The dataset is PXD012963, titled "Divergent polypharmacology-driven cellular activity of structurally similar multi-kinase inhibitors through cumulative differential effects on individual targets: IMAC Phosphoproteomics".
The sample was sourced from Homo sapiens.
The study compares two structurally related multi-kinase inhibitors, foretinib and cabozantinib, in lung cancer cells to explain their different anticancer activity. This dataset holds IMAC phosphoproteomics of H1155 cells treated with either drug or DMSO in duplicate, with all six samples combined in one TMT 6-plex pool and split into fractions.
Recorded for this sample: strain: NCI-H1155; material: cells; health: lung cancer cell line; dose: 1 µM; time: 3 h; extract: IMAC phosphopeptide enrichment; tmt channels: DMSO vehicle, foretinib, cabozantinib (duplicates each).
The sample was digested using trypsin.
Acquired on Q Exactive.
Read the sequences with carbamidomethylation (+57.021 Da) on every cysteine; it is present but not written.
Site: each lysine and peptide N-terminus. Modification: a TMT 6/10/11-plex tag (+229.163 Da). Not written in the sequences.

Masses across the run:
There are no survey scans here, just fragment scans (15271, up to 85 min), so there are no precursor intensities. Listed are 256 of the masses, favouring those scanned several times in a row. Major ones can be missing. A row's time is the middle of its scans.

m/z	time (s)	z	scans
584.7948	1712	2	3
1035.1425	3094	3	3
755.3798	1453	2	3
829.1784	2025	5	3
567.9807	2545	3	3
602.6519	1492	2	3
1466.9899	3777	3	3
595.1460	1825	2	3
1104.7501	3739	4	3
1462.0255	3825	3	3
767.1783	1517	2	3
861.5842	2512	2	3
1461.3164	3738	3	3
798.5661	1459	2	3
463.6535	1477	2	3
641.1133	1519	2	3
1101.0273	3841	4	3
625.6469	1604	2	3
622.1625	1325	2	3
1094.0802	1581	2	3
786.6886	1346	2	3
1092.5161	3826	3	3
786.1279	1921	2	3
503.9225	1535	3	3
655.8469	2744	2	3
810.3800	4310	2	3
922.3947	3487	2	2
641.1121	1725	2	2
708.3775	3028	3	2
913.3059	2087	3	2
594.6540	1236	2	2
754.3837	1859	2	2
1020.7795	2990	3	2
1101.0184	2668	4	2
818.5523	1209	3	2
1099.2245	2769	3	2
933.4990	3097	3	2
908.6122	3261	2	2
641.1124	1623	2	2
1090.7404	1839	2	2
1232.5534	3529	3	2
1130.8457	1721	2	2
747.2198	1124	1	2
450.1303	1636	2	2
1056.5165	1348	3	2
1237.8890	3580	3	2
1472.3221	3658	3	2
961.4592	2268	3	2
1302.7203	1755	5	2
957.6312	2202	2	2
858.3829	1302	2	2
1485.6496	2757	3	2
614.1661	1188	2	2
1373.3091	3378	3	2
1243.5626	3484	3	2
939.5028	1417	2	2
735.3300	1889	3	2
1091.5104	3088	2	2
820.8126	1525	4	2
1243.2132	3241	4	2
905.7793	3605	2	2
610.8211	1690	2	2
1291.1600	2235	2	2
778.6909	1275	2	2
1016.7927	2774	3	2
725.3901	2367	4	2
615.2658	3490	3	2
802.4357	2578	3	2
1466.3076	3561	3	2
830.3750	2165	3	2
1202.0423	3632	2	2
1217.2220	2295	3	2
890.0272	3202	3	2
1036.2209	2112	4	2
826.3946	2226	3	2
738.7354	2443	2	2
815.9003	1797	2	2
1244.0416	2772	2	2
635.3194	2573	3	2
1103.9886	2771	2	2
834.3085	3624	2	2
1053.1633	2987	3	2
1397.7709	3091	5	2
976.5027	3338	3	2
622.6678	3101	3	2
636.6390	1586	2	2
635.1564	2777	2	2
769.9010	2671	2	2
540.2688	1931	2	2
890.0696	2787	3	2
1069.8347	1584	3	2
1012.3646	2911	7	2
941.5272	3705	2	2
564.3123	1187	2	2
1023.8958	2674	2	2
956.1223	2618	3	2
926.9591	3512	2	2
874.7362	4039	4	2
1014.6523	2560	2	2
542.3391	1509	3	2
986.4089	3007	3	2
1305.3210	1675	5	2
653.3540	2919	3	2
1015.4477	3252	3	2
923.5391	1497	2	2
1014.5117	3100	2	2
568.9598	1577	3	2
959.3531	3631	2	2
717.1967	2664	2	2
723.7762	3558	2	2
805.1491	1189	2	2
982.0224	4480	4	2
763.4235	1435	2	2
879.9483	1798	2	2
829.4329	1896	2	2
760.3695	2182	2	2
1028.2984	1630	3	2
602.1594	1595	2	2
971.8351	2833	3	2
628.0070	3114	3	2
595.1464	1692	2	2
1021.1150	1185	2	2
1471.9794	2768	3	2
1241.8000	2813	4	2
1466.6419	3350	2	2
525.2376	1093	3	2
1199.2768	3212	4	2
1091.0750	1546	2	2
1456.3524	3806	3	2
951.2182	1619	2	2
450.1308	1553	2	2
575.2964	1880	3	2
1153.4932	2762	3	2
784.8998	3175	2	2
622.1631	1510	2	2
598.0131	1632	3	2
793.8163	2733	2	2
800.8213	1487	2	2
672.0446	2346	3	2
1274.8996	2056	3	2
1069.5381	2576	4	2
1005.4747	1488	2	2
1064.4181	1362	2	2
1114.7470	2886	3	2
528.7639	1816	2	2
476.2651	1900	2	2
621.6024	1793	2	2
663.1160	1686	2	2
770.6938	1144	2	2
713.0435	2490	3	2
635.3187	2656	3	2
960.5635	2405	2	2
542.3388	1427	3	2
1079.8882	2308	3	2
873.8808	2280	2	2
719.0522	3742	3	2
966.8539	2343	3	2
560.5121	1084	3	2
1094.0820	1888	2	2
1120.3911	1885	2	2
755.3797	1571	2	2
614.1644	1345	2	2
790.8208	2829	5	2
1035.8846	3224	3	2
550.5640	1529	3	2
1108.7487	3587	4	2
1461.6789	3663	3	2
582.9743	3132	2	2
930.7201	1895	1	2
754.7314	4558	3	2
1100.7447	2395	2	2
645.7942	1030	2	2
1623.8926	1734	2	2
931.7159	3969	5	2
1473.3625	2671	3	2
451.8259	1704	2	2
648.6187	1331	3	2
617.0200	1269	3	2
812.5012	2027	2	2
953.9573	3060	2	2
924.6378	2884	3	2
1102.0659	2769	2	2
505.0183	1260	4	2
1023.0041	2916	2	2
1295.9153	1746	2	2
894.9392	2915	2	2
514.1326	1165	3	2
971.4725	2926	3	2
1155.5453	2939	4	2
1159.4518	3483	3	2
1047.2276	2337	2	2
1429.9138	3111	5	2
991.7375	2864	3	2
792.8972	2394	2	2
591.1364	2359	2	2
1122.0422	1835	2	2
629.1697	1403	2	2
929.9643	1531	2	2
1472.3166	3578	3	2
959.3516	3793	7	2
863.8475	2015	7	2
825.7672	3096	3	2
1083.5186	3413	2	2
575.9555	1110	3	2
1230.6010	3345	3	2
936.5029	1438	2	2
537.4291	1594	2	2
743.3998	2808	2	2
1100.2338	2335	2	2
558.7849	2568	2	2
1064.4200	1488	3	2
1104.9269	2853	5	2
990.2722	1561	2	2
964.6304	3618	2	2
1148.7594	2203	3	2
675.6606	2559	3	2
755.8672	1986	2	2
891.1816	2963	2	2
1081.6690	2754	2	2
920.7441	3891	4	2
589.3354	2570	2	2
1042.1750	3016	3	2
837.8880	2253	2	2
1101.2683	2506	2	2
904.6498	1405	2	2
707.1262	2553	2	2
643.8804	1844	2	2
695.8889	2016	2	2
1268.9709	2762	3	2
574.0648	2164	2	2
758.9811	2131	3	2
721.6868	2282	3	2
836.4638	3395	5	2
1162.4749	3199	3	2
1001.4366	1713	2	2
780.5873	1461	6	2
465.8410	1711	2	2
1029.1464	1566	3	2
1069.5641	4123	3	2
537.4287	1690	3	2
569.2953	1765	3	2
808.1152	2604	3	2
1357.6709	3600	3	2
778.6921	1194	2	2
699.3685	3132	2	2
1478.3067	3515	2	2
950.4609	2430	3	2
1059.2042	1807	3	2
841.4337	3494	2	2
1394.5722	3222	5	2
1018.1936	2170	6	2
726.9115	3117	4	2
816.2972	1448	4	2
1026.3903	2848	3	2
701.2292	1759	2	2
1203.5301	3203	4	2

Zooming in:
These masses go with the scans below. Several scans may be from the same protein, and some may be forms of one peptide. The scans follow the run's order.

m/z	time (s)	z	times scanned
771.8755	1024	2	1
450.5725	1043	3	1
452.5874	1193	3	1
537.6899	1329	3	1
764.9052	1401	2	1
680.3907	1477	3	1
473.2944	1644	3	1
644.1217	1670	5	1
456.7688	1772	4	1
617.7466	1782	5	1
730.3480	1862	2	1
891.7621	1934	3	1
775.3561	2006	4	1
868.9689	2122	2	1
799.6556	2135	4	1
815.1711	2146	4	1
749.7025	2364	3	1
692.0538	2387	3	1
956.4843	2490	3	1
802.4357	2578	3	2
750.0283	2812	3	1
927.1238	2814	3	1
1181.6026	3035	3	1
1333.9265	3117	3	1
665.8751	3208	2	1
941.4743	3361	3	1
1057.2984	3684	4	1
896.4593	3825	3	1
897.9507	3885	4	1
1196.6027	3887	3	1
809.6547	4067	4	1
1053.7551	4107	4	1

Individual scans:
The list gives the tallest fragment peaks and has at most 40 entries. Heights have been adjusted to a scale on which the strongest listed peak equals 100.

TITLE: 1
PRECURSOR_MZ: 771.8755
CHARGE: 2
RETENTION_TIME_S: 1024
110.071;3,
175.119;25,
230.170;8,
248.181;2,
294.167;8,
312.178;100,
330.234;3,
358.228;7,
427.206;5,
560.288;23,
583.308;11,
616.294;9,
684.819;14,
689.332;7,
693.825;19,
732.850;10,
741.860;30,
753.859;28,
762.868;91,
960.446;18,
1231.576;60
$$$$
Best hit: QSDEVGDRDHR (99%)
Source protein: Alpha-taxilin (TXLNA, P40222)
Assignments: 175.119 = y1, 312.178 = y2, 427.206 = y3, 583.308 = y4, 358.228 = b1, 560.288 = b3, 689.332 = b4, 960.446 = b7, 1231.576 = b9, 616.294 = b9^2, 684.819 = b10^2, 294.167 = y2-18, 330.234 = a1, 762.868 = precursor-18^2, 110.071 = immonium H, 230.170 = tag ion

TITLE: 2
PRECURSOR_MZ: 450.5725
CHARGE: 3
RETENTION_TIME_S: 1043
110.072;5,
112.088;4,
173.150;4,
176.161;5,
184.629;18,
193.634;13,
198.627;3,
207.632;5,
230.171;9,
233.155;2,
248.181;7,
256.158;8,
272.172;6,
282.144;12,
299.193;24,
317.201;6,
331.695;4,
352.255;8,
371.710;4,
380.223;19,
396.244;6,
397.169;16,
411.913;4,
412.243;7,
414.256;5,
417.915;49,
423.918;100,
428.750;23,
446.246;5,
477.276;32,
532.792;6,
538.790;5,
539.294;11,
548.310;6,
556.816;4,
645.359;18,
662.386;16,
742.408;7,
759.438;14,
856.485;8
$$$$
Best hit: S(ph)PPPPHRPR (99%)
Source protein: Embryonal Fyn-associated substrate (EFS, O43281)
Assignments: 272.172 = y2, 662.386 = y5, 331.695 = y5^2, 759.438 = y6, 380.223 = y6^2, 856.485 = y7, 428.750 = y7^2, 477.276 = y8^2, 397.169 = b1, 548.310 = y4-17, 645.359 = y5-17, 742.408 = y6-17, 371.710 = y6-17^2, 396.244 = b2-98, 417.915 = precursor-98^3, 110.072 = immonium H, 112.088 = immonium R-17, 230.171 = tag ion

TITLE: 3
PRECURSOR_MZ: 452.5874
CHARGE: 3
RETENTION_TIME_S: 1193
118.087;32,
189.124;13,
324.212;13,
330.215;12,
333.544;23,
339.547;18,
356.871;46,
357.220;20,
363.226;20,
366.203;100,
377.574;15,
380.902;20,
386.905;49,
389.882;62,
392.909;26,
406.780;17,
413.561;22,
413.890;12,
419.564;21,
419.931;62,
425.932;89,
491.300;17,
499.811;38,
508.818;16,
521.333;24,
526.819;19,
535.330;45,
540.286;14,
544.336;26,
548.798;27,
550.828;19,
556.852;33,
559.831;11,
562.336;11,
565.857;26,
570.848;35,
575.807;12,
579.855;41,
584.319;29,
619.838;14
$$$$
Best hit: KRS(ph)GEAAV (99%)
Source protein: ATP-dependent 6-phosphofructokinase, muscle type (PFKM, P08237)
Assignments: 118.087 = y1, 189.124 = y2, 548.798 = b5^2, 584.319 = b6^2, 619.838 = b7^2, 406.780 = b3-98^2, 499.811 = b5-98^2, 540.286 = b5-17^2, 535.330 = b6-98^2, 575.807 = b6-17^2, 570.848 = b7-98^2, 419.931 = precursor-98^3

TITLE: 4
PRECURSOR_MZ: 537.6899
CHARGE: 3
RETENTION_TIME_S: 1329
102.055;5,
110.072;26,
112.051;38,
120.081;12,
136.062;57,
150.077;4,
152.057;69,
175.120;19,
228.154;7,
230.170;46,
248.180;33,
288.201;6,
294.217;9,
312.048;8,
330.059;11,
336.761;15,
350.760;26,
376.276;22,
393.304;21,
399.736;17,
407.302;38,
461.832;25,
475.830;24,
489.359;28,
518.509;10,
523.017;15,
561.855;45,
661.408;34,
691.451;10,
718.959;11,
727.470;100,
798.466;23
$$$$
Best hit: KLLHGDIK (99%)
Source protein: Lymphokine-activated killer T-cell-originated protein kinase (PBK, Q96KB5)
Assignments: 376.276 = y1, 489.359 = y2, 661.408 = y4, 798.466 = y5, 399.736 = y5^2, 294.217 = b1^2, 350.760 = b2^2, 407.302 = b3^2, 475.830 = b4^2, 561.855 = b6^2, 110.072 = immonium H, 230.170 = tag ion

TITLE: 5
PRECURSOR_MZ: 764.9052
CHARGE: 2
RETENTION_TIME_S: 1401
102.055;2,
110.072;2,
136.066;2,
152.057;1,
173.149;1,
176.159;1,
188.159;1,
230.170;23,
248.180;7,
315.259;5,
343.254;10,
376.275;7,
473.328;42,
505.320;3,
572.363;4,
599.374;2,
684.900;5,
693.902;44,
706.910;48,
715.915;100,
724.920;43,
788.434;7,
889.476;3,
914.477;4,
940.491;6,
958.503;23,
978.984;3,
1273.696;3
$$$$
Best hit: IQTSETS(ph)PK (98%)
Source protein: Myelin transcription factor 1 (MYT1, Q01538)
Assignments: 376.275 = y1, 473.328 = y2, 343.254 = b1, 572.363 = b3, 788.434 = b5, 889.476 = b6, 958.503 = b7-98, 315.259 = a1, 715.915 = precursor-98^2, 102.055 = immonium E, 230.170 = tag ion

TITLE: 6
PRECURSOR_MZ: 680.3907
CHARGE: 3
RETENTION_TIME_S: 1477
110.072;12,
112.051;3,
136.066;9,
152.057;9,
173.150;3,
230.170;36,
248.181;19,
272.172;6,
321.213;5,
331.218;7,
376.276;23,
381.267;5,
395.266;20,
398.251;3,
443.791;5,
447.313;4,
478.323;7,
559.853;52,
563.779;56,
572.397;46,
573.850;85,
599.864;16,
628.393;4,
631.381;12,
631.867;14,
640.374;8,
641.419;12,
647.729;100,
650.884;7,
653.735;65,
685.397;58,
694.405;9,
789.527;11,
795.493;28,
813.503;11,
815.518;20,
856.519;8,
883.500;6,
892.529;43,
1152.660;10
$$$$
Best hit: TTKPPYPGS(ph)PVK (99%)
Source protein: MAP7 domain-containing protein 2 (MAP7D2, Q96T17)
Assignments: 376.276 = y1, 572.397 = y3, 331.218 = b1, 789.527 = b3, 395.266 = b3^2, 443.791 = b4^2, 573.850 = b6^2, 650.884 = b8^2, 641.419 = y4-98, 321.213 = y4-98^2, 795.493 = y6-98, 398.251 = y6-98^2, 1152.660 = y9-98, 685.397 = b9-98^2, 647.729 = precursor-98^3, 230.170 = tag ion

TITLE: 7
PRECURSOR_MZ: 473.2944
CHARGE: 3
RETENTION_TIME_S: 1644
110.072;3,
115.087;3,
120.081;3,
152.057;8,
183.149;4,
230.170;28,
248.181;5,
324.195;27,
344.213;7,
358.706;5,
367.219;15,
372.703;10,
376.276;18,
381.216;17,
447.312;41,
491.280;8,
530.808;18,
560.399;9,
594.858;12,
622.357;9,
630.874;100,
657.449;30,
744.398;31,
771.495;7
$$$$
Best hit: NFRNPLAK (99%)
Source protein: Alpha-enolase (ENO1, P06733)
Assignments: 376.276 = y1, 447.312 = y2, 560.399 = y3, 657.449 = y4, 771.495 = y5, 344.213 = b1, 491.280 = b2, 324.195 = b3^2, 381.216 = b4^2, 744.398 = b4-17, 372.703 = b4-17^2, 120.081 = immonium F, 230.170 = tag ion

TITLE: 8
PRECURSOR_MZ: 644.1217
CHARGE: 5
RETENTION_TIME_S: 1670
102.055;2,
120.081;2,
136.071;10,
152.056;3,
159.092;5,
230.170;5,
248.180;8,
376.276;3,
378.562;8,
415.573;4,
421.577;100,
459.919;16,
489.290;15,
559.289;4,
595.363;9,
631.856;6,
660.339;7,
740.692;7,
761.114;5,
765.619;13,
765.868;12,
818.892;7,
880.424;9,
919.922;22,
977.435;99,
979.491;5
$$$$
Best hit: EEATYGVWAERDSDDERPSFGGKR as its M+1 isotope (90%)
Source protein: Tuftelin-interacting protein 11 (TFIP11, Q9UBB9)
Assignments: 489.290 = y7^2, 378.562 = y8^3, 631.856 = y9^2, 421.577 = y9^3, 459.919 = y10^3, 559.289 = b3, 660.339 = b4, 880.424 = b6, 979.491 = b7, 818.892 = b12^2, 919.922 = b14^2, 977.435 = b15^2, 102.055 = immonium E, 120.081 = immonium F, 159.092 = immonium W, 230.170 = tag ion

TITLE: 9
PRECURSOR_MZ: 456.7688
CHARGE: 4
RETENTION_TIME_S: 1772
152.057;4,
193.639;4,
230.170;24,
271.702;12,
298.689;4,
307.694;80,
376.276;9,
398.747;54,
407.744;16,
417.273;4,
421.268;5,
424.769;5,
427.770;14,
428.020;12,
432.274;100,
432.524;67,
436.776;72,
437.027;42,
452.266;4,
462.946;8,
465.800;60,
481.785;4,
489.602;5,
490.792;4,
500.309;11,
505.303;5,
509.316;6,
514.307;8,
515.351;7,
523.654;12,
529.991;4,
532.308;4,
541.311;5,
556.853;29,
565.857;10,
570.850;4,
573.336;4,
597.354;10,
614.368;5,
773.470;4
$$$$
Best hit: RIDIS(ph)PSTLRK (99%)
Source protein: Bcl-2-associated transcription factor 1 (BCLAF1, Q9NYF8)
Assignments: 376.276 = y1, 417.273 = y5^2, 465.800 = y6^2, 193.639 = b1^2, 307.694 = b3^2, 515.351 = y2-17, 500.309 = y7-98^2, 556.853 = y8-98^2, 614.368 = y9-98^2, 597.354 = b3-17, 298.689 = b3-18^2, 398.747 = b5-98^2, 490.792 = b7-98^2, 541.311 = b8-98^2, 432.274 = precursor-98^4, 452.266 = precursor-18^4, 230.170 = tag ion, 432.524 = precursor-98^4 isotope

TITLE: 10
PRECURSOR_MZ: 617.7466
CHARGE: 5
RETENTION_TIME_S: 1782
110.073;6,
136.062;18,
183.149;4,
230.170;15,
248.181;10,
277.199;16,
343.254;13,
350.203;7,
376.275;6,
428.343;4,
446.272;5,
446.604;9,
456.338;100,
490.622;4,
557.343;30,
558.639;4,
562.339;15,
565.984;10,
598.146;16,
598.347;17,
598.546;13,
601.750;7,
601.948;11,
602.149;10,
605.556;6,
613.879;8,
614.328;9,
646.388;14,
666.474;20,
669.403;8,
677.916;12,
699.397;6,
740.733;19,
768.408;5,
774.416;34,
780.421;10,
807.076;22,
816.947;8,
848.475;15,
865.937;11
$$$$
Best hit: LIPITGGNARS(ph)PEDQLGKHGEK (85%)
Source protein: Protein TASOR (TASOR, Q9UK61)
Assignments: 376.275 = y1, 562.339 = y3, 699.397 = y4, 350.203 = y4^2, 557.343 = y6^2, 613.879 = y7^2, 677.916 = y8^2, 490.622 = y9^3, 848.475 = y11^2, 565.984 = y11^3, 807.076 = y18^3, 343.254 = b1, 456.338 = b2, 666.474 = b4, 865.937 = b14^2, 669.403 = y8-17^2, 646.388 = b11-98^2, 816.947 = b14-98^2, 428.343 = a2, 598.146 = precursor-98^5, 110.073 = immonium H, 230.170 = tag ion, 598.347 = precursor-98^5 isotope, 598.546 = precursor-98^5 2nd isotope

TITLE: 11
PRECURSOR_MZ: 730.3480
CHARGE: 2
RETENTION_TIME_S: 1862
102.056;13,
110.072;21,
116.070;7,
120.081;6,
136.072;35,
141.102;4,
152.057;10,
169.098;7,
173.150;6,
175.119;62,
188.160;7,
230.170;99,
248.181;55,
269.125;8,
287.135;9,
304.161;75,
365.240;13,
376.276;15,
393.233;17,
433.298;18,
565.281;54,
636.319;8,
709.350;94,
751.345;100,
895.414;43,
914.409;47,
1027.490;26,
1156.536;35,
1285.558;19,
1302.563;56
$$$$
Best hit: YGDADYLEER (99%)
Source protein: CTP synthase 1 (CTPS1, P17812)
Assignments: 175.119 = y1, 304.161 = y2, 709.350 = y5, 895.414 = y7, 393.233 = b1, 565.281 = b3, 636.319 = b4, 751.345 = b5, 914.409 = b6, 1027.490 = b7, 1156.536 = b8, 287.135 = y2-17, 365.240 = a1, 102.056 = immonium E, 230.170 = tag ion

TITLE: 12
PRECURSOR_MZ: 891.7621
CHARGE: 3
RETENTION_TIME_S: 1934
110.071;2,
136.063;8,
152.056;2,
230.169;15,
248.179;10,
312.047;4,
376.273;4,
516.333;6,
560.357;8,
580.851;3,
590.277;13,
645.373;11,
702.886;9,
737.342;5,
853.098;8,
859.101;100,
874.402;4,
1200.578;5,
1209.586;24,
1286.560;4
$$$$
Best hit: MNDFHIS(ph)DDEEKNPSK (99%)
Source protein: Microtubule-associated protein 9 (MAP9, Q49MG5)
Assignments: 376.273 = y1, 560.357 = y3, 516.333 = y5^2, 580.851 = y6^2, 645.373 = y7^2, 702.886 = y8^2, 590.277 = b3, 737.342 = b4, 874.402 = b5, 1286.560 = b9-98, 859.101 = precursor-98^3, 110.071 = immonium H, 230.169 = tag ion

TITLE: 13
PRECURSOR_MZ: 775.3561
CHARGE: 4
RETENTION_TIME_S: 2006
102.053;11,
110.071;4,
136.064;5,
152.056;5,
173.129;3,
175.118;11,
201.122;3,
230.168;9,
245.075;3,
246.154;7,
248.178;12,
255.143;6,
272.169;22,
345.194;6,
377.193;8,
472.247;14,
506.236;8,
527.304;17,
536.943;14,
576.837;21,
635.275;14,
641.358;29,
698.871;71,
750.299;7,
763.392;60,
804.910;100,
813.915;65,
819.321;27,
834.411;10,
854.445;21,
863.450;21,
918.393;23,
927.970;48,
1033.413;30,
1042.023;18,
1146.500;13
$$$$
Best hit: HKAEEVEDETVELDVS(ph)DEEMAR (90%)
Source protein: M-phase phosphoprotein 6 (MPHOSPH6, Q99547)
Assignments: 175.118 = y1, 246.154 = y2, 377.193 = y3, 506.236 = y4, 635.275 = y5, 750.299 = y6, 527.304 = b5^2, 576.837 = b6^2, 641.358 = b7^2, 698.871 = b8^2, 763.392 = b9^2, 813.915 = b10^2, 863.450 = b11^2, 927.970 = b12^2, 1042.023 = b14^2, 819.321 = y7-98, 918.393 = y8-98, 1033.413 = y9-98, 1146.500 = y10-98, 804.910 = b10-18^2, 854.445 = b11-18^2, 201.122 = internal TV, 245.075 = internal ED, 102.053 = immonium E, 110.071 = immonium H, 230.168 = tag ion

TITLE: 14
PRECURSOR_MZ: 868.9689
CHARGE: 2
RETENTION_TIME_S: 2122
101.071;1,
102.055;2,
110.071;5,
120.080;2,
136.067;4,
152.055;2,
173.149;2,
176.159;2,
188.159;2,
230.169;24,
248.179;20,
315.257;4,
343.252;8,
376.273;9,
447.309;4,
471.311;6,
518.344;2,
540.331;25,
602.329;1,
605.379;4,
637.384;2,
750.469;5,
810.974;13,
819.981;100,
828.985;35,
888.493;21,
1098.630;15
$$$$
Best hit: LQS(ph)PLPGESAAK as its M+1 isotope (99%)
Source protein: DNA-binding protein RFX7 (RFX7, Q2KHR2)
Assignments: 376.273 = y1, 447.309 = y2, 518.344 = y3, 605.379 = y4, 888.493 = y7, 1098.630 = y9, 343.252 = b1, 471.311 = b2, 540.331 = b3-98, 637.384 = b4-98, 750.469 = b5-98, 315.257 = a1, 101.071 = immonium Q, 102.055 = immonium E, 230.169 = tag ion

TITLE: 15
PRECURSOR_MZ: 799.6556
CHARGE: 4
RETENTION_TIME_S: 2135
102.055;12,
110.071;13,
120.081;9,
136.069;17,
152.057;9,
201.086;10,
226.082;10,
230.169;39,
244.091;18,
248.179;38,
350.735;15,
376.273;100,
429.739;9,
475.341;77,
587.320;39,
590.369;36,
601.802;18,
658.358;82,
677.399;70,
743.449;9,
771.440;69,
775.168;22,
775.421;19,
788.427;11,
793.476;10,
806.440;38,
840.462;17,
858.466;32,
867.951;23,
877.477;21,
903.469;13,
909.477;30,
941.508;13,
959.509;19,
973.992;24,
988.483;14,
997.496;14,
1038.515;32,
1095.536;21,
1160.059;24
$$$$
Best hit: ELDAISTNEEEKEENEAESDVK (99%)
Source protein: DNA primase small subunit (PRIM1, P49642)
Assignments: 376.273 = y1, 475.341 = y2, 590.369 = y3, 677.399 = y4, 806.440 = y5, 877.477 = y6, 997.496 = y13^2, 587.320 = b3, 658.358 = b4, 771.440 = b5, 858.466 = b6, 909.477 = b12^2, 973.992 = b13^2, 1038.515 = b14^2, 1095.536 = b15^2, 1160.059 = b16^2, 788.427 = y5-18, 988.483 = y13-18^2, 840.462 = b6-18, 941.508 = b7-18, 743.449 = a5, 201.086 = internal EA, 226.082 = internal NE-18, 244.091 = internal NE, 102.055 = immonium E, 230.169 = tag ion

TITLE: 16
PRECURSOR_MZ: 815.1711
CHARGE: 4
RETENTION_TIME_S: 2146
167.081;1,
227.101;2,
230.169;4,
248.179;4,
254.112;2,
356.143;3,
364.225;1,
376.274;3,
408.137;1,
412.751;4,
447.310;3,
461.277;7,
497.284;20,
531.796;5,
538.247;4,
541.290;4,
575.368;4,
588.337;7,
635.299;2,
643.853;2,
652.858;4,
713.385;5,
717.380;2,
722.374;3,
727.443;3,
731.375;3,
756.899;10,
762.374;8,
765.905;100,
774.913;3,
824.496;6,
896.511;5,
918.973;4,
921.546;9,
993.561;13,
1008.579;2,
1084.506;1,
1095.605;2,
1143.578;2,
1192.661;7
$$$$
Best hit: NQS(ph)PTEAEKPASSSLPSSPPPQLLTR (80%); else NQSPT(ph)EAEKPASSSLPSSPPPQLLTR (5%)
These differ only in where the modification sits.
Source protein: Nuclear pore complex protein Nup88 (NUP88, Q99567)
Assignments for the first candidate: 727.443 = y6, 364.225 = y6^2, 824.496 = y7, 412.751 = y7^2, 921.546 = y8, 461.277 = y8^2, 1008.579 = y9, 1095.605 = y10, 1192.661 = y11, 762.374 = b9^2, 774.913 = y15-18^2, 541.290 = b3-98, 713.385 = b9-98^2, 230.169 = tag ion

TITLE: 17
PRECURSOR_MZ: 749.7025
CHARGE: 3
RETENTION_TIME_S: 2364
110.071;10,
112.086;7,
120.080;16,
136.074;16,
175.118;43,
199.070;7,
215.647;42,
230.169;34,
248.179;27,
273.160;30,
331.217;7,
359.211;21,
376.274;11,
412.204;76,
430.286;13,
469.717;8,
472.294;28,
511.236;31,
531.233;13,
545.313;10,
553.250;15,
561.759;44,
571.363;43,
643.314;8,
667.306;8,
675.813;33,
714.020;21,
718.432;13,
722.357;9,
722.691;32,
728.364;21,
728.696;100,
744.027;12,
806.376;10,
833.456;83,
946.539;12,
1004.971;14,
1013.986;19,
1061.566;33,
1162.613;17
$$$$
Best hit: ELVFDIDM(ox)TDYDDVRR (99%)
Source protein: DNA primase small subunit (PRIM1, P49642)
Assignments: 175.118 = y1, 331.217 = y2, 430.286 = y3, 215.647 = y3^2, 545.313 = y4, 273.160 = y4^2, 412.204 = y6^2, 469.717 = y7^2, 359.211 = b1, 472.294 = b2, 571.363 = b3, 718.432 = b4, 833.456 = b5, 946.539 = b6, 1061.566 = b7, 643.314 = y5-17, 806.376 = y6-17, 511.236 = y8-18^2, 728.364 = precursor-64^3, 112.086 = immonium R-17, 120.080 = immonium F, 136.074 = immonium Y, 230.169 = tag ion

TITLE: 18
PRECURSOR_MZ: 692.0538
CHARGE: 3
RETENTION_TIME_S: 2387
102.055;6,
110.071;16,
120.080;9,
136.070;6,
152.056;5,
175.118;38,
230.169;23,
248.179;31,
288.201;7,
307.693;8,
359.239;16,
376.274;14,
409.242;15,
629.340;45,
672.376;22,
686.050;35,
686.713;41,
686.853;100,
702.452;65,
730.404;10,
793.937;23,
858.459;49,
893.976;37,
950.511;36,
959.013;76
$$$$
Best hit: KDDRIEELEEALR (99%)
Source protein: ELKS/Rab6-interacting/CAST family member 1 (ERC1, Q8IUD2)
Assignments: 175.118 = y1, 288.201 = y2, 359.239 = y3, 730.404 = y6, 629.340 = y10^2, 686.853 = y11^2, 702.452 = b2, 409.242 = b3^2, 793.937 = b9^2, 858.459 = b10^2, 893.976 = b11^2, 950.511 = b12^2, 686.050 = precursor-18^3, 102.055 = immonium E, 230.169 = tag ion

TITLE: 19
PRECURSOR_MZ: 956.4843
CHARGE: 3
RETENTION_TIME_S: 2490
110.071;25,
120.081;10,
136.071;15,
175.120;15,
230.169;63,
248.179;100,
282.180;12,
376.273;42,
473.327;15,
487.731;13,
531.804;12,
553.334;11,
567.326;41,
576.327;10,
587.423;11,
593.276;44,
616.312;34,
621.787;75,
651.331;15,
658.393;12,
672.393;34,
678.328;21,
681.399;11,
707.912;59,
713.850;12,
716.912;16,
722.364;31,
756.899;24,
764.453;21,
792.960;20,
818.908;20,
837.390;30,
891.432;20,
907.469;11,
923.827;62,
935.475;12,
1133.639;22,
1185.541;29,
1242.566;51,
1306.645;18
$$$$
Best hit: KYS(ph)WGAPLAIGPGGHDACDK (99%)
Source protein: MAP7 domain-containing protein 2 (MAP7D2, Q96T17)
Assignments: 376.273 = y1, 651.331 = y3, 722.364 = y4, 837.390 = y5, 487.731 = y6^2, 1185.541 = y9, 593.276 = y9^2, 1242.566 = y10, 621.787 = y10^2, 678.328 = y11^2, 713.850 = y12^2, 818.908 = y14^2, 587.423 = b1, 616.312 = b6^2, 756.899 = b9^2, 531.804 = b5-98^2, 1133.639 = b6-98, 567.326 = b6-98^2, 672.393 = b8-98^2, 707.912 = b9-98^2, 764.453 = b10-98^2, 792.960 = b11-98^2, 923.827 = precursor-98^3, 282.180 = internal APL, 110.071 = immonium H, 230.169 = tag ion

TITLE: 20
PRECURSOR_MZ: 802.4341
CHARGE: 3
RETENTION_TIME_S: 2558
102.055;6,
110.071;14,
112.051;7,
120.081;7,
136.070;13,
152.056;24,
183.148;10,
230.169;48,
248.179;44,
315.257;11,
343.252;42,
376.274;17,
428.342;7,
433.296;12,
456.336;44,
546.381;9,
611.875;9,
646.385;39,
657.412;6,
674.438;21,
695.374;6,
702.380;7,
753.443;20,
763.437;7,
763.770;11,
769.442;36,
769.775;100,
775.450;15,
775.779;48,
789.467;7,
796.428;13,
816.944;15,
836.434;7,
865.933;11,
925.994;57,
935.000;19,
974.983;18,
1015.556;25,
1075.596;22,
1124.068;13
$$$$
Best hit: LIPITGGNARS(ph)PEDQLGK as its M+1 isotope (90%); else LIPIT(ph)GGNARSPEDQLGK as its M+1 isotope (5%)
These differ only in where the modification sits.
Source protein: Protein TASOR (TASOR, Q9UK61)
Assignments for the first candidate: 376.274 = y1, 433.296 = y2, 546.381 = y3, 674.438 = y4, 789.467 = y5, 1015.556 = y7, 974.983 = y16^2, 343.252 = b1, 456.336 = b2, 611.875 = b10^2, 695.374 = b11^2, 865.933 = b14^2, 657.412 = y4-17, 925.994 = y16-98^2, 646.385 = b11-98^2, 816.944 = b14-98^2, 315.257 = a1, 428.342 = a2, 769.442 = precursor-98^3, 796.428 = precursor-17^3, 102.055 = immonium E, 230.169 = tag ion, 769.775 = precursor-98^3 isotope

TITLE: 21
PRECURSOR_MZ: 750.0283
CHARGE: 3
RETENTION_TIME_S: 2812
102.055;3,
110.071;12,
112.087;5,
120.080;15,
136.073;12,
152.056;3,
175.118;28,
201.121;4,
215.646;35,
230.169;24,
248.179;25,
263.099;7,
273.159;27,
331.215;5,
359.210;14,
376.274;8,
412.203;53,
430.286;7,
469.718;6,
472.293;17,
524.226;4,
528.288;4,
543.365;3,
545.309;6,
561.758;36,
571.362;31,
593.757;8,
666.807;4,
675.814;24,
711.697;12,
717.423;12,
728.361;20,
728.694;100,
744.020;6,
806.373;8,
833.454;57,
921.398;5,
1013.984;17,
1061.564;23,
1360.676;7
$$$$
Best hit: ELVFDIDM(ox)TDYDDVRR as its M+1 isotope (99%)
Source protein: DNA primase small subunit (PRIM1, P49642)
Assignments: 175.118 = y1, 331.215 = y2, 430.286 = y3, 215.646 = y3^2, 545.309 = y4, 273.159 = y4^2, 412.203 = y6^2, 469.718 = y7^2, 593.757 = y9^2, 359.210 = b1, 472.293 = b2, 571.362 = b3, 833.454 = b5, 1061.564 = b7, 528.288 = y4-17, 806.373 = y6-17, 921.398 = y7-17, 561.758 = y9-64^2, 1360.676 = b10-64, 543.365 = a3, 728.361 = precursor-64^3, 744.020 = precursor-17^3, 263.099 = internal FD, 102.055 = immonium E, 112.087 = immonium R-17, 120.080 = immonium F, 136.073 = immonium Y, 230.169 = tag ion, 728.694 = precursor-64^3 isotope

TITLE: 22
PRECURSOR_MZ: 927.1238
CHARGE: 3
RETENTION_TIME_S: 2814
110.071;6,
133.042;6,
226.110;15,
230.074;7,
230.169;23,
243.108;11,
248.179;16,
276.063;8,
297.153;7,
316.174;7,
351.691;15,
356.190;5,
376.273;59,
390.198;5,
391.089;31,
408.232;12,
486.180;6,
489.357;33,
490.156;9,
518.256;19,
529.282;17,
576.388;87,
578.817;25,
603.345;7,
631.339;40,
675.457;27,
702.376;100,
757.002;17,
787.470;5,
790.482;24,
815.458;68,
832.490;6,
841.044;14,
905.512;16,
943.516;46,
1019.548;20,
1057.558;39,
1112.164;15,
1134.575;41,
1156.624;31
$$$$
Best hit: CQLALQNVCDDVDNDDVSLK (99%)
Source protein: Alpha-ketoglutarate-dependent dioxygenase FTO (FTO, Q9C0B1)
Assignments: 376.273 = y1, 489.357 = y2, 576.388 = y3, 675.457 = y4, 790.482 = y5, 905.512 = y6, 1019.548 = y7, 1134.575 = y8, 390.198 = b1, 518.256 = b2, 631.339 = b3, 702.376 = b4, 815.458 = b5, 943.516 = b6, 1057.558 = b7, 1156.624 = b8, 603.345 = a3, 230.074 = internal DN, 243.108 = internal QN, 276.063 = internal CD, 356.190 = internal LQN, 391.089 = internal CDD, 490.156 = internal VCDD, 133.042 = immonium C(cam), 230.169 = tag ion

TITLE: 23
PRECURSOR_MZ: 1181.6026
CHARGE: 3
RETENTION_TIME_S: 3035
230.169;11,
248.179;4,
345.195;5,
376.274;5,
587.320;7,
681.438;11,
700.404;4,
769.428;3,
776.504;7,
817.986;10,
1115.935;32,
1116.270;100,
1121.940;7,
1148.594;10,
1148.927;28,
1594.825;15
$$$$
Best hit: DIEIS(ph)T(ph)EEEKDTGDLKDSSLLK as its M+1 isotope (70%); else DIEIS(ph)TEEEKDT(ph)GDLKDSSLLK as its M+1 isotope (15%)
These differ only in where the modification sits.
Source protein: La-related protein 7 (LARP7, Q4G0J3)
Assignments for the first candidate: 376.274 = y1, 776.504 = y5, 681.438 = y8^2, 817.986 = y11^2, 345.195 = b1, 587.320 = b3, 700.404 = b4, 769.428 = b5-98, 230.169 = tag ion

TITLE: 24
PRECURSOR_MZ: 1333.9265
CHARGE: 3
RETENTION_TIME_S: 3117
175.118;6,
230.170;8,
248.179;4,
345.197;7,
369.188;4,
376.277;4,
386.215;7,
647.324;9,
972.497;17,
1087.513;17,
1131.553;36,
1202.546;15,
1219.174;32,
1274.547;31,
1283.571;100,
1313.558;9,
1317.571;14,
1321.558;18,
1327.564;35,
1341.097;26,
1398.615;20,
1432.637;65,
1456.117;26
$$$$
Best hit: DGEGRIDDDDDERENFEITDWDLQNEFNPNR as its M+2 isotope (90%)
Source protein: Tuftelin-interacting protein 11 (TFIP11, Q9UBB9)
Assignments: 175.118 = y1, 386.215 = y3, 647.324 = y5, 1131.553 = y9, 1341.097 = y21^2, 1398.615 = y22^2, 1456.117 = y23^2, 345.197 = b1, 972.497 = b7, 1087.513 = b8, 1202.546 = b9, 1317.571 = b10, 369.188 = y3-17, 1274.547 = b20-18^2, 1327.564 = precursor-17^3, 230.170 = tag ion

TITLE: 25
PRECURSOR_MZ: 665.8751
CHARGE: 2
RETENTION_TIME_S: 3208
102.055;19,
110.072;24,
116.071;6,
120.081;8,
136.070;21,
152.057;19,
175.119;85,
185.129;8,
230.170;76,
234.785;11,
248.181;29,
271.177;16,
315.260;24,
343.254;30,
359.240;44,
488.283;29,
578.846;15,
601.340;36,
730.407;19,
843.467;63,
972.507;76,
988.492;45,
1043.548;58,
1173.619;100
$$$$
Against scan 18, this peptide measures about 743.40 Da lighter. The peaks in common include scan 18's y1, y3 and y6.
Best hit: IEELEEALR (99%)
Source protein: ELKS/Rab6-interacting/CAST family member 1 (ERC1, Q8IUD2)
Assignments: 175.119 = y1, 359.240 = y3, 488.283 = y4, 730.407 = y6, 988.492 = y8, 343.254 = b1, 601.340 = b3, 843.467 = b5, 972.507 = b6, 1043.548 = b7, 271.177 = y2-17, 315.260 = a1, 185.129 = internal AL, 102.055 = immonium E, 230.170 = tag ion

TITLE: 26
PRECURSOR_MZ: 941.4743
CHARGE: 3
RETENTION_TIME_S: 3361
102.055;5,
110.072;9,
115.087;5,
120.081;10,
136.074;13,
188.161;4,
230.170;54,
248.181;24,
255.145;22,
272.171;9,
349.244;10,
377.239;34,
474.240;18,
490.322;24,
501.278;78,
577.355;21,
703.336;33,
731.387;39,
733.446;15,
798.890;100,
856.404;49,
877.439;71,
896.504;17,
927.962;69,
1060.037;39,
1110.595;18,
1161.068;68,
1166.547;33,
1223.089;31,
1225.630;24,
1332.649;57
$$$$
Best hit: FISVGYVDDTQFVRFDSDAASPR as its M+1 isotope (90%)
Source protein: HLA class I histocompatibility antigen, C alpha chain (HLA-C, P10321) (or a close relative)
Assignments: 272.171 = y2, 501.278 = y5, 703.336 = y7, 798.890 = y14^2, 856.404 = y15^2, 1166.547 = y21^2, 1223.089 = y22^2, 377.239 = b1, 490.322 = b2, 577.355 = b3, 733.446 = b5, 896.504 = b6, 1110.595 = b8, 1225.630 = b9, 1060.037 = b16^2, 1161.068 = b18^2, 255.145 = y2-17, 349.244 = a1, 120.081 = immonium F, 136.074 = immonium Y, 230.170 = tag ion

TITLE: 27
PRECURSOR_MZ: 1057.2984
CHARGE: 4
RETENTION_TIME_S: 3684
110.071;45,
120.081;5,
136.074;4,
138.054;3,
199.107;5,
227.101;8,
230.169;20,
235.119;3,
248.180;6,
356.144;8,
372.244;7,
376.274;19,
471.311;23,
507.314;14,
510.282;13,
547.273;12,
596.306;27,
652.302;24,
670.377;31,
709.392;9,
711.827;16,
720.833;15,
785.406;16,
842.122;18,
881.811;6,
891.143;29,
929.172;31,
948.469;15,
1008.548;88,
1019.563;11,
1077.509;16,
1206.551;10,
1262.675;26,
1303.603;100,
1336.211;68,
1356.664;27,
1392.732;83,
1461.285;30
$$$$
Best hit: MADKDGDLIATKEEFTAFLHPEEYDYMK as its M+2 isotope (99%)
Source protein: Calumenin (CALU, O43852)
Assignments: 376.274 = y1, 507.314 = y2, 670.377 = y3, 785.406 = y4, 948.469 = y5, 1077.509 = y6, 1206.551 = y7, 1303.603 = y8, 652.302 = y8^2, 720.833 = y9^2, 547.273 = b3, 1019.563 = b5, 510.282 = b5^2, 596.306 = b7^2, 709.392 = b9^2, 1262.675 = b17^2, 842.122 = b17^3, 1336.211 = b18^2, 891.143 = b18^3, 1461.285 = b20^2, 711.827 = y9-18^2, 199.107 = internal PE-28, 227.101 = internal PE, 235.119 = internal HP, 356.144 = internal PEE, 110.071 = immonium H, 120.081 = immonium F, 136.074 = immonium Y, 230.169 = tag ion

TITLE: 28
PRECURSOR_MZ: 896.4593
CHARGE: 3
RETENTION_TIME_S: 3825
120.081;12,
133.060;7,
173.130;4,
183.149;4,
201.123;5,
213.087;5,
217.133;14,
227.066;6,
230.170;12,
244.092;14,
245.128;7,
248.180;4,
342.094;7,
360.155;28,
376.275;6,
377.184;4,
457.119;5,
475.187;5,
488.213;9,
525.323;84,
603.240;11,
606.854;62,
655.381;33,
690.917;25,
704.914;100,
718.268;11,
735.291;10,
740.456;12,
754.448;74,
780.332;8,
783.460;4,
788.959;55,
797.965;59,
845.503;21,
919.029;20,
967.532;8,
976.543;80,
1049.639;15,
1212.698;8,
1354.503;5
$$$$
Best hit: SFIKDYPVVSIEDPFDQDD (90%)
Source protein: Alpha-enolase (ENO1, P06733)
Assignments: 1049.639 = b5, 525.323 = b5^2, 1212.698 = b6, 606.854 = b6^2, 655.381 = b7^2, 704.914 = b8^2, 754.448 = b9^2, 797.965 = b10^2, 919.029 = b12^2, 976.543 = b13^2, 718.268 = y6-18, 788.959 = b10-18^2, 845.503 = b11-18^2, 967.532 = b13-18^2, 173.130 = internal SI-28, 201.123 = internal SI, 213.087 = internal DP, 217.133 = internal PF-28, 244.092 = internal DQ, 245.128 = internal PF, 360.155 = internal DPF, 488.213 = internal PFDQ, 603.240 = internal PFDQD, 120.081 = immonium F, 230.170 = tag ion

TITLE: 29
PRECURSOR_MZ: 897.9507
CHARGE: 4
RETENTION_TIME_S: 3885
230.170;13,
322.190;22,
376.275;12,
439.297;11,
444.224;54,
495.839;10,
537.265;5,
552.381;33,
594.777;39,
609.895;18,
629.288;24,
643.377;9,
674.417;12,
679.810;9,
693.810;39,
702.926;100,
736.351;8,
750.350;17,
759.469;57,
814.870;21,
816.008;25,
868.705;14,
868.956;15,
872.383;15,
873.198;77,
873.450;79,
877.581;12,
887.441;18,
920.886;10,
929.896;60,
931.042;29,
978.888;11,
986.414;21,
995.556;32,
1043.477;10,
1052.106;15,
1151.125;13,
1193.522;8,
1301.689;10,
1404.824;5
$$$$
Best hit: RAADEDWDS(ph)ELEDDLLGEDLLSGKK as its M+2 isotope (99%)
Source protein: RNA-binding protein 33 (RBM33, Q96EV2)
Assignments: 376.275 = y1, 877.581 = y4, 439.297 = y4^2, 495.839 = y5^2, 552.381 = y6^2, 609.895 = y7^2, 674.417 = y8^2, 702.926 = y9^2, 759.469 = y10^2, 816.008 = y11^2, 931.042 = y13^2, 995.556 = y14^2, 1052.106 = y15^2, 643.377 = b4, 322.190 = b4^2, 887.441 = b6, 444.224 = b6^2, 537.265 = b7^2, 594.777 = b8^2, 978.888 = b14^2, 1151.125 = y17-98^2, 1301.689 = y19-98^2, 629.288 = b9-98^2, 693.810 = b10-98^2, 750.350 = b11-98^2, 814.870 = b12-98^2, 872.383 = b13-98^2, 929.896 = b14-98^2, 1193.522 = b19-98^2, 230.170 = tag ion

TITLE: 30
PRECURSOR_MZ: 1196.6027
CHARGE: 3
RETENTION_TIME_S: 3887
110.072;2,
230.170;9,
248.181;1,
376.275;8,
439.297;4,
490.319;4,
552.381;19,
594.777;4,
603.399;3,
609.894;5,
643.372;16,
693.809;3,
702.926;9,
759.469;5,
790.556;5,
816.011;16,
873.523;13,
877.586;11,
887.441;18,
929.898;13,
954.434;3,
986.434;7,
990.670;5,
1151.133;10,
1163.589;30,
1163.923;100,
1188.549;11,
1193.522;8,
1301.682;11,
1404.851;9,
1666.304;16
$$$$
Best hit: RAADEDWDS(ph)ELEDDLLGEDLLSGKK as its M+1 isotope (99%)
Source protein: RNA-binding protein 33 (RBM33, Q96EV2)
Assignments: 376.275 = y1, 790.556 = y3, 877.586 = y4, 439.297 = y4^2, 990.670 = y5, 552.381 = y6^2, 609.894 = y7^2, 1404.851 = y9, 702.926 = y9^2, 759.469 = y10^2, 816.011 = y11^2, 873.523 = y12^2, 643.372 = b4, 887.441 = b6, 1188.549 = b8, 594.777 = b8^2, 1151.133 = y17-98^2, 1301.682 = y19-98^2, 693.809 = b10-98^2, 929.898 = b14-98^2, 986.434 = b15-98^2, 1193.522 = b19-98^2, 230.170 = tag ion

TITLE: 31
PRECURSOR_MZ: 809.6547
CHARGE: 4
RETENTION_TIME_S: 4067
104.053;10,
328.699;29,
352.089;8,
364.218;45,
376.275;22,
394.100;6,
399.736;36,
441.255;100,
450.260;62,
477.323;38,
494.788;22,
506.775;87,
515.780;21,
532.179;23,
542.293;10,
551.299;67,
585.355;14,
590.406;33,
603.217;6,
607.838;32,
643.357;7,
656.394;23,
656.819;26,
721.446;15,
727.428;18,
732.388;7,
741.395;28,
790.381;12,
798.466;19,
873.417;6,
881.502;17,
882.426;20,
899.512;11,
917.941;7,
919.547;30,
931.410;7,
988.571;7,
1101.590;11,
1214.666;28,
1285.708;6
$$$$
Best hit: AAAAAAAATMALAAP(ox)S(ph)S(ph)PTPESPTMLTK as its M+2 isotope (15%); else AAAAAAAATMALAAPS(ph)S(ph)P(ox)TPESPTMLTK as its M+2 isotope (15%); else AAAAAAAATMALAAPS(ph)S(ph)PTP(ox)ESPTMLTK as its M+2 isotope (15%); else AAAAAAAATMALAAPSS(ph)PTPES(ph)PTM(ox)LTK as its M+2 isotope (10%)
These differ only in where the modification sits.
Source protein: Inner centromere protein (INCENP, Q9NQS7), if the peptide is right
Assignments for the first candidate: 376.275 = y1, 477.323 = y2, 590.406 = y3, 721.446 = y4, 919.547 = y6, 585.355 = b5, 656.394 = b6, 727.428 = b7, 798.466 = b8, 899.512 = b9, 1101.590 = b11, 1214.666 = b12, 1285.708 = b13, 988.571 = y7-18, 494.788 = y7-18^2, 607.838 = y9-18^2, 790.381 = y12-18^2, 881.502 = b9-18, 352.089 = internal AP(ox)S(ph), 104.053 = immonium M

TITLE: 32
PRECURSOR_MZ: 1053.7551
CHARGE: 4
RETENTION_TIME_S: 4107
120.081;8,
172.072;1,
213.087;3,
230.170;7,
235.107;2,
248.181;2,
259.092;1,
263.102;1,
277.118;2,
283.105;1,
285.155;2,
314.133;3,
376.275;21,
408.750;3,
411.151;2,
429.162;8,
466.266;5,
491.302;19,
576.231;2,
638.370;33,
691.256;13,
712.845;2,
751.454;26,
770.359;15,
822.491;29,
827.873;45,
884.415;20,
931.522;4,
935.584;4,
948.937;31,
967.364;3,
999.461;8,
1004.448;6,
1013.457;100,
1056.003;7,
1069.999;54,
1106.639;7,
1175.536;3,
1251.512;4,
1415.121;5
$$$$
Best hit: NKDDECFGDDIEEIPDTDFDFEGNLALFDK as its M+1 isotope (98%)
Source protein: Enhancer of mRNA-decapping protein 3 (EDC3, Q96F86)
Assignments: 376.275 = y1, 491.302 = y2, 638.370 = y3, 751.454 = y4, 822.491 = y5, 1106.639 = y8, 408.750 = b3^2, 931.522 = b4, 466.266 = b4^2, 712.845 = b8^2, 770.359 = b9^2, 827.873 = b10^2, 884.415 = b11^2, 948.937 = b12^2, 1013.457 = b13^2, 1069.999 = b14^2, 1415.121 = b20^2, 1004.448 = b13-18^2, 172.072 = internal GN, 213.087 = internal PD, 235.107 = internal DF-28, 259.092 = internal EE, 263.102 = internal DF, 277.118 = internal FE, 285.155 = internal GNL, 314.133 = internal PDT, 429.162 = internal PDTD, 576.231 = internal PDTDF, 691.256 = internal PDTDFD, 120.081 = immonium F, 230.170 = tag ion

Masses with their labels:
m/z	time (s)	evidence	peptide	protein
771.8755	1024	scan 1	QSDEVGDRDHR	TXLNA
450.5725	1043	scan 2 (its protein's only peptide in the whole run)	S(ph)PPPPHRPR	EFS (rests on one peptide)
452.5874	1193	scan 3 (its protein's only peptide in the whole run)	KRS(ph)GEAAV	PFKM (rests on one peptide)
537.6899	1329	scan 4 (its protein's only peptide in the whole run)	KLLHGDIK	PBK (rests on one peptide)
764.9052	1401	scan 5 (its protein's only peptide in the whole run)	IQTSETS(ph)PK	MYT1 (rests on one peptide)
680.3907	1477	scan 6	TTKPPYPGS(ph)PVK	MAP7D2
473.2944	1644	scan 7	NFRNPLAK	ENO1
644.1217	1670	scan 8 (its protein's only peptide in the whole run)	EEATYGVWAERDSDDERPSFGGKR as its M+1 isotope	TFIP11 (rests on one peptide)
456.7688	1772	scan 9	RIDIS(ph)PSTLRK	BCLAF1
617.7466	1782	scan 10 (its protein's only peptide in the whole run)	LIPITGGNARS(ph)PEDQLGKHGEK	TASOR (rests on one peptide)
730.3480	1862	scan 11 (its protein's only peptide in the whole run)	YGDADYLEER	CTPS1 (rests on one peptide)
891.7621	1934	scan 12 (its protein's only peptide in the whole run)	MNDFHIS(ph)DDEEKNPSK	MAP9 (rests on one peptide)
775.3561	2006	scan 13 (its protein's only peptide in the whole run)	HKAEEVEDETVELDVS(ph)DEEMAR	MPHOSPH6 (rests on one peptide)
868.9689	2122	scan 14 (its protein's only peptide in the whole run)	LQS(ph)PLPGESAAK as its M+1 isotope	RFX7 (rests on one peptide)
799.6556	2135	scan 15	ELDAISTNEEEKEENEAESDVK	PRIM1
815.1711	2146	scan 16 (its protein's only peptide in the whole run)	NQS(ph)PTEAEKPASSSLPSSPPPQLLTR (site uncertain)	NUP88 (rests on one peptide)
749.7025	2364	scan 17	ELVFDIDM(ox)TDYDDVRR	PRIM1
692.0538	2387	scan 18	KDDRIEELEEALR	ERC1
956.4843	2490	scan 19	KYS(ph)WGAPLAIGPGGHDACDK	MAP7D2
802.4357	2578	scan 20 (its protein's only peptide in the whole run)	LIPITGGNARS(ph)PEDQLGK as its M+1 isotope (site uncertain)	TASOR (rests on one peptide)
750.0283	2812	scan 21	ELVFDIDM(ox)TDYDDVRR as its M+1 isotope	PRIM1
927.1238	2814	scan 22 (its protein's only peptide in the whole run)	CQLALQNVCDDVDNDDVSLK	FTO (rests on one peptide)
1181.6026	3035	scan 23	DIEIS(ph)T(ph)EEEKDTGDLKDSSLLK as its M+1 isotope (site uncertain)	LARP7
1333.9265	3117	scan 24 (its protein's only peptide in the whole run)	DGEGRIDDDDDERENFEITDWDLQNEFNPNR as its M+2 isotope	TFIP11 (rests on one peptide)
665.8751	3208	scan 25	IEELEEALR	ERC1
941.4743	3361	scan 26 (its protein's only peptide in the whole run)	FISVGYVDDTQFVRFDSDAASPR as its M+1 isotope	HLA-C (or a close relative) (rests on one peptide)
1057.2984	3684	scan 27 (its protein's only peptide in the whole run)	MADKDGDLIATKEEFTAFLHPEEYDYMK as its M+2 isotope	CALU (rests on one peptide)
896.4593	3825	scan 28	SFIKDYPVVSIEDPFDQDD	ENO1
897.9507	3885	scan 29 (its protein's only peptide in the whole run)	RAADEDWDS(ph)ELEDDLLGEDLLSGKK as its M+2 isotope	RBM33 (rests on one peptide)
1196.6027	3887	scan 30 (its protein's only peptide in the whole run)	RAADEDWDS(ph)ELEDDLLGEDLLSGKK as its M+1 isotope	RBM33 (rests on one peptide)
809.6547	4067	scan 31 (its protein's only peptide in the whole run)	AAAAAAAATMALAAP(ox)S(ph)S(ph)PTPESPTMLTK as its M+2 isotope (only a guess)	INCENP, if the peptide is right (rests on one peptide)
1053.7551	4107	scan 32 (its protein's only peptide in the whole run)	NKDDECFGDDIEEIPDTDFDFEGNLALFDK as its M+1 isotope	EDC3 (rests on one peptide)

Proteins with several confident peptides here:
- Scans 6 and 19: 2 peptides of MAP7 domain-containing protein 2 (MAP7D2, Q96T17). These scans cover residues 146-165 and 307-318 of its 732 residues.
- Scans 7 and 28: 2 peptides of Alpha-enolase (ENO1, P06733). These scans cover residues 282-300 and 427-434 of its 434 residues.
- Scans 8 and 24: 2 peptides of Tuftelin-interacting protein 11 (TFIP11, Q9UBB9). These scans cover residues 9-39 and 47-70 of its 837 residues.
- Scans 10 and 20: 2 peptides of Protein TASOR (TASOR, Q9UK61). These scans cover residues 917-938 of its 1670 residues.
- Scans 15, 17 and 21: 2 peptides of DNA primase small subunit (PRIM1, P49642). These scans cover residues 105-120 and 356-377 of its 420 residues.
- Scans 18 and 25: 2 peptides of ELKS/Rab6-interacting/CAST family member 1 (ERC1, Q8IUD2). These scans cover residues 835-847 of its 1116 residues.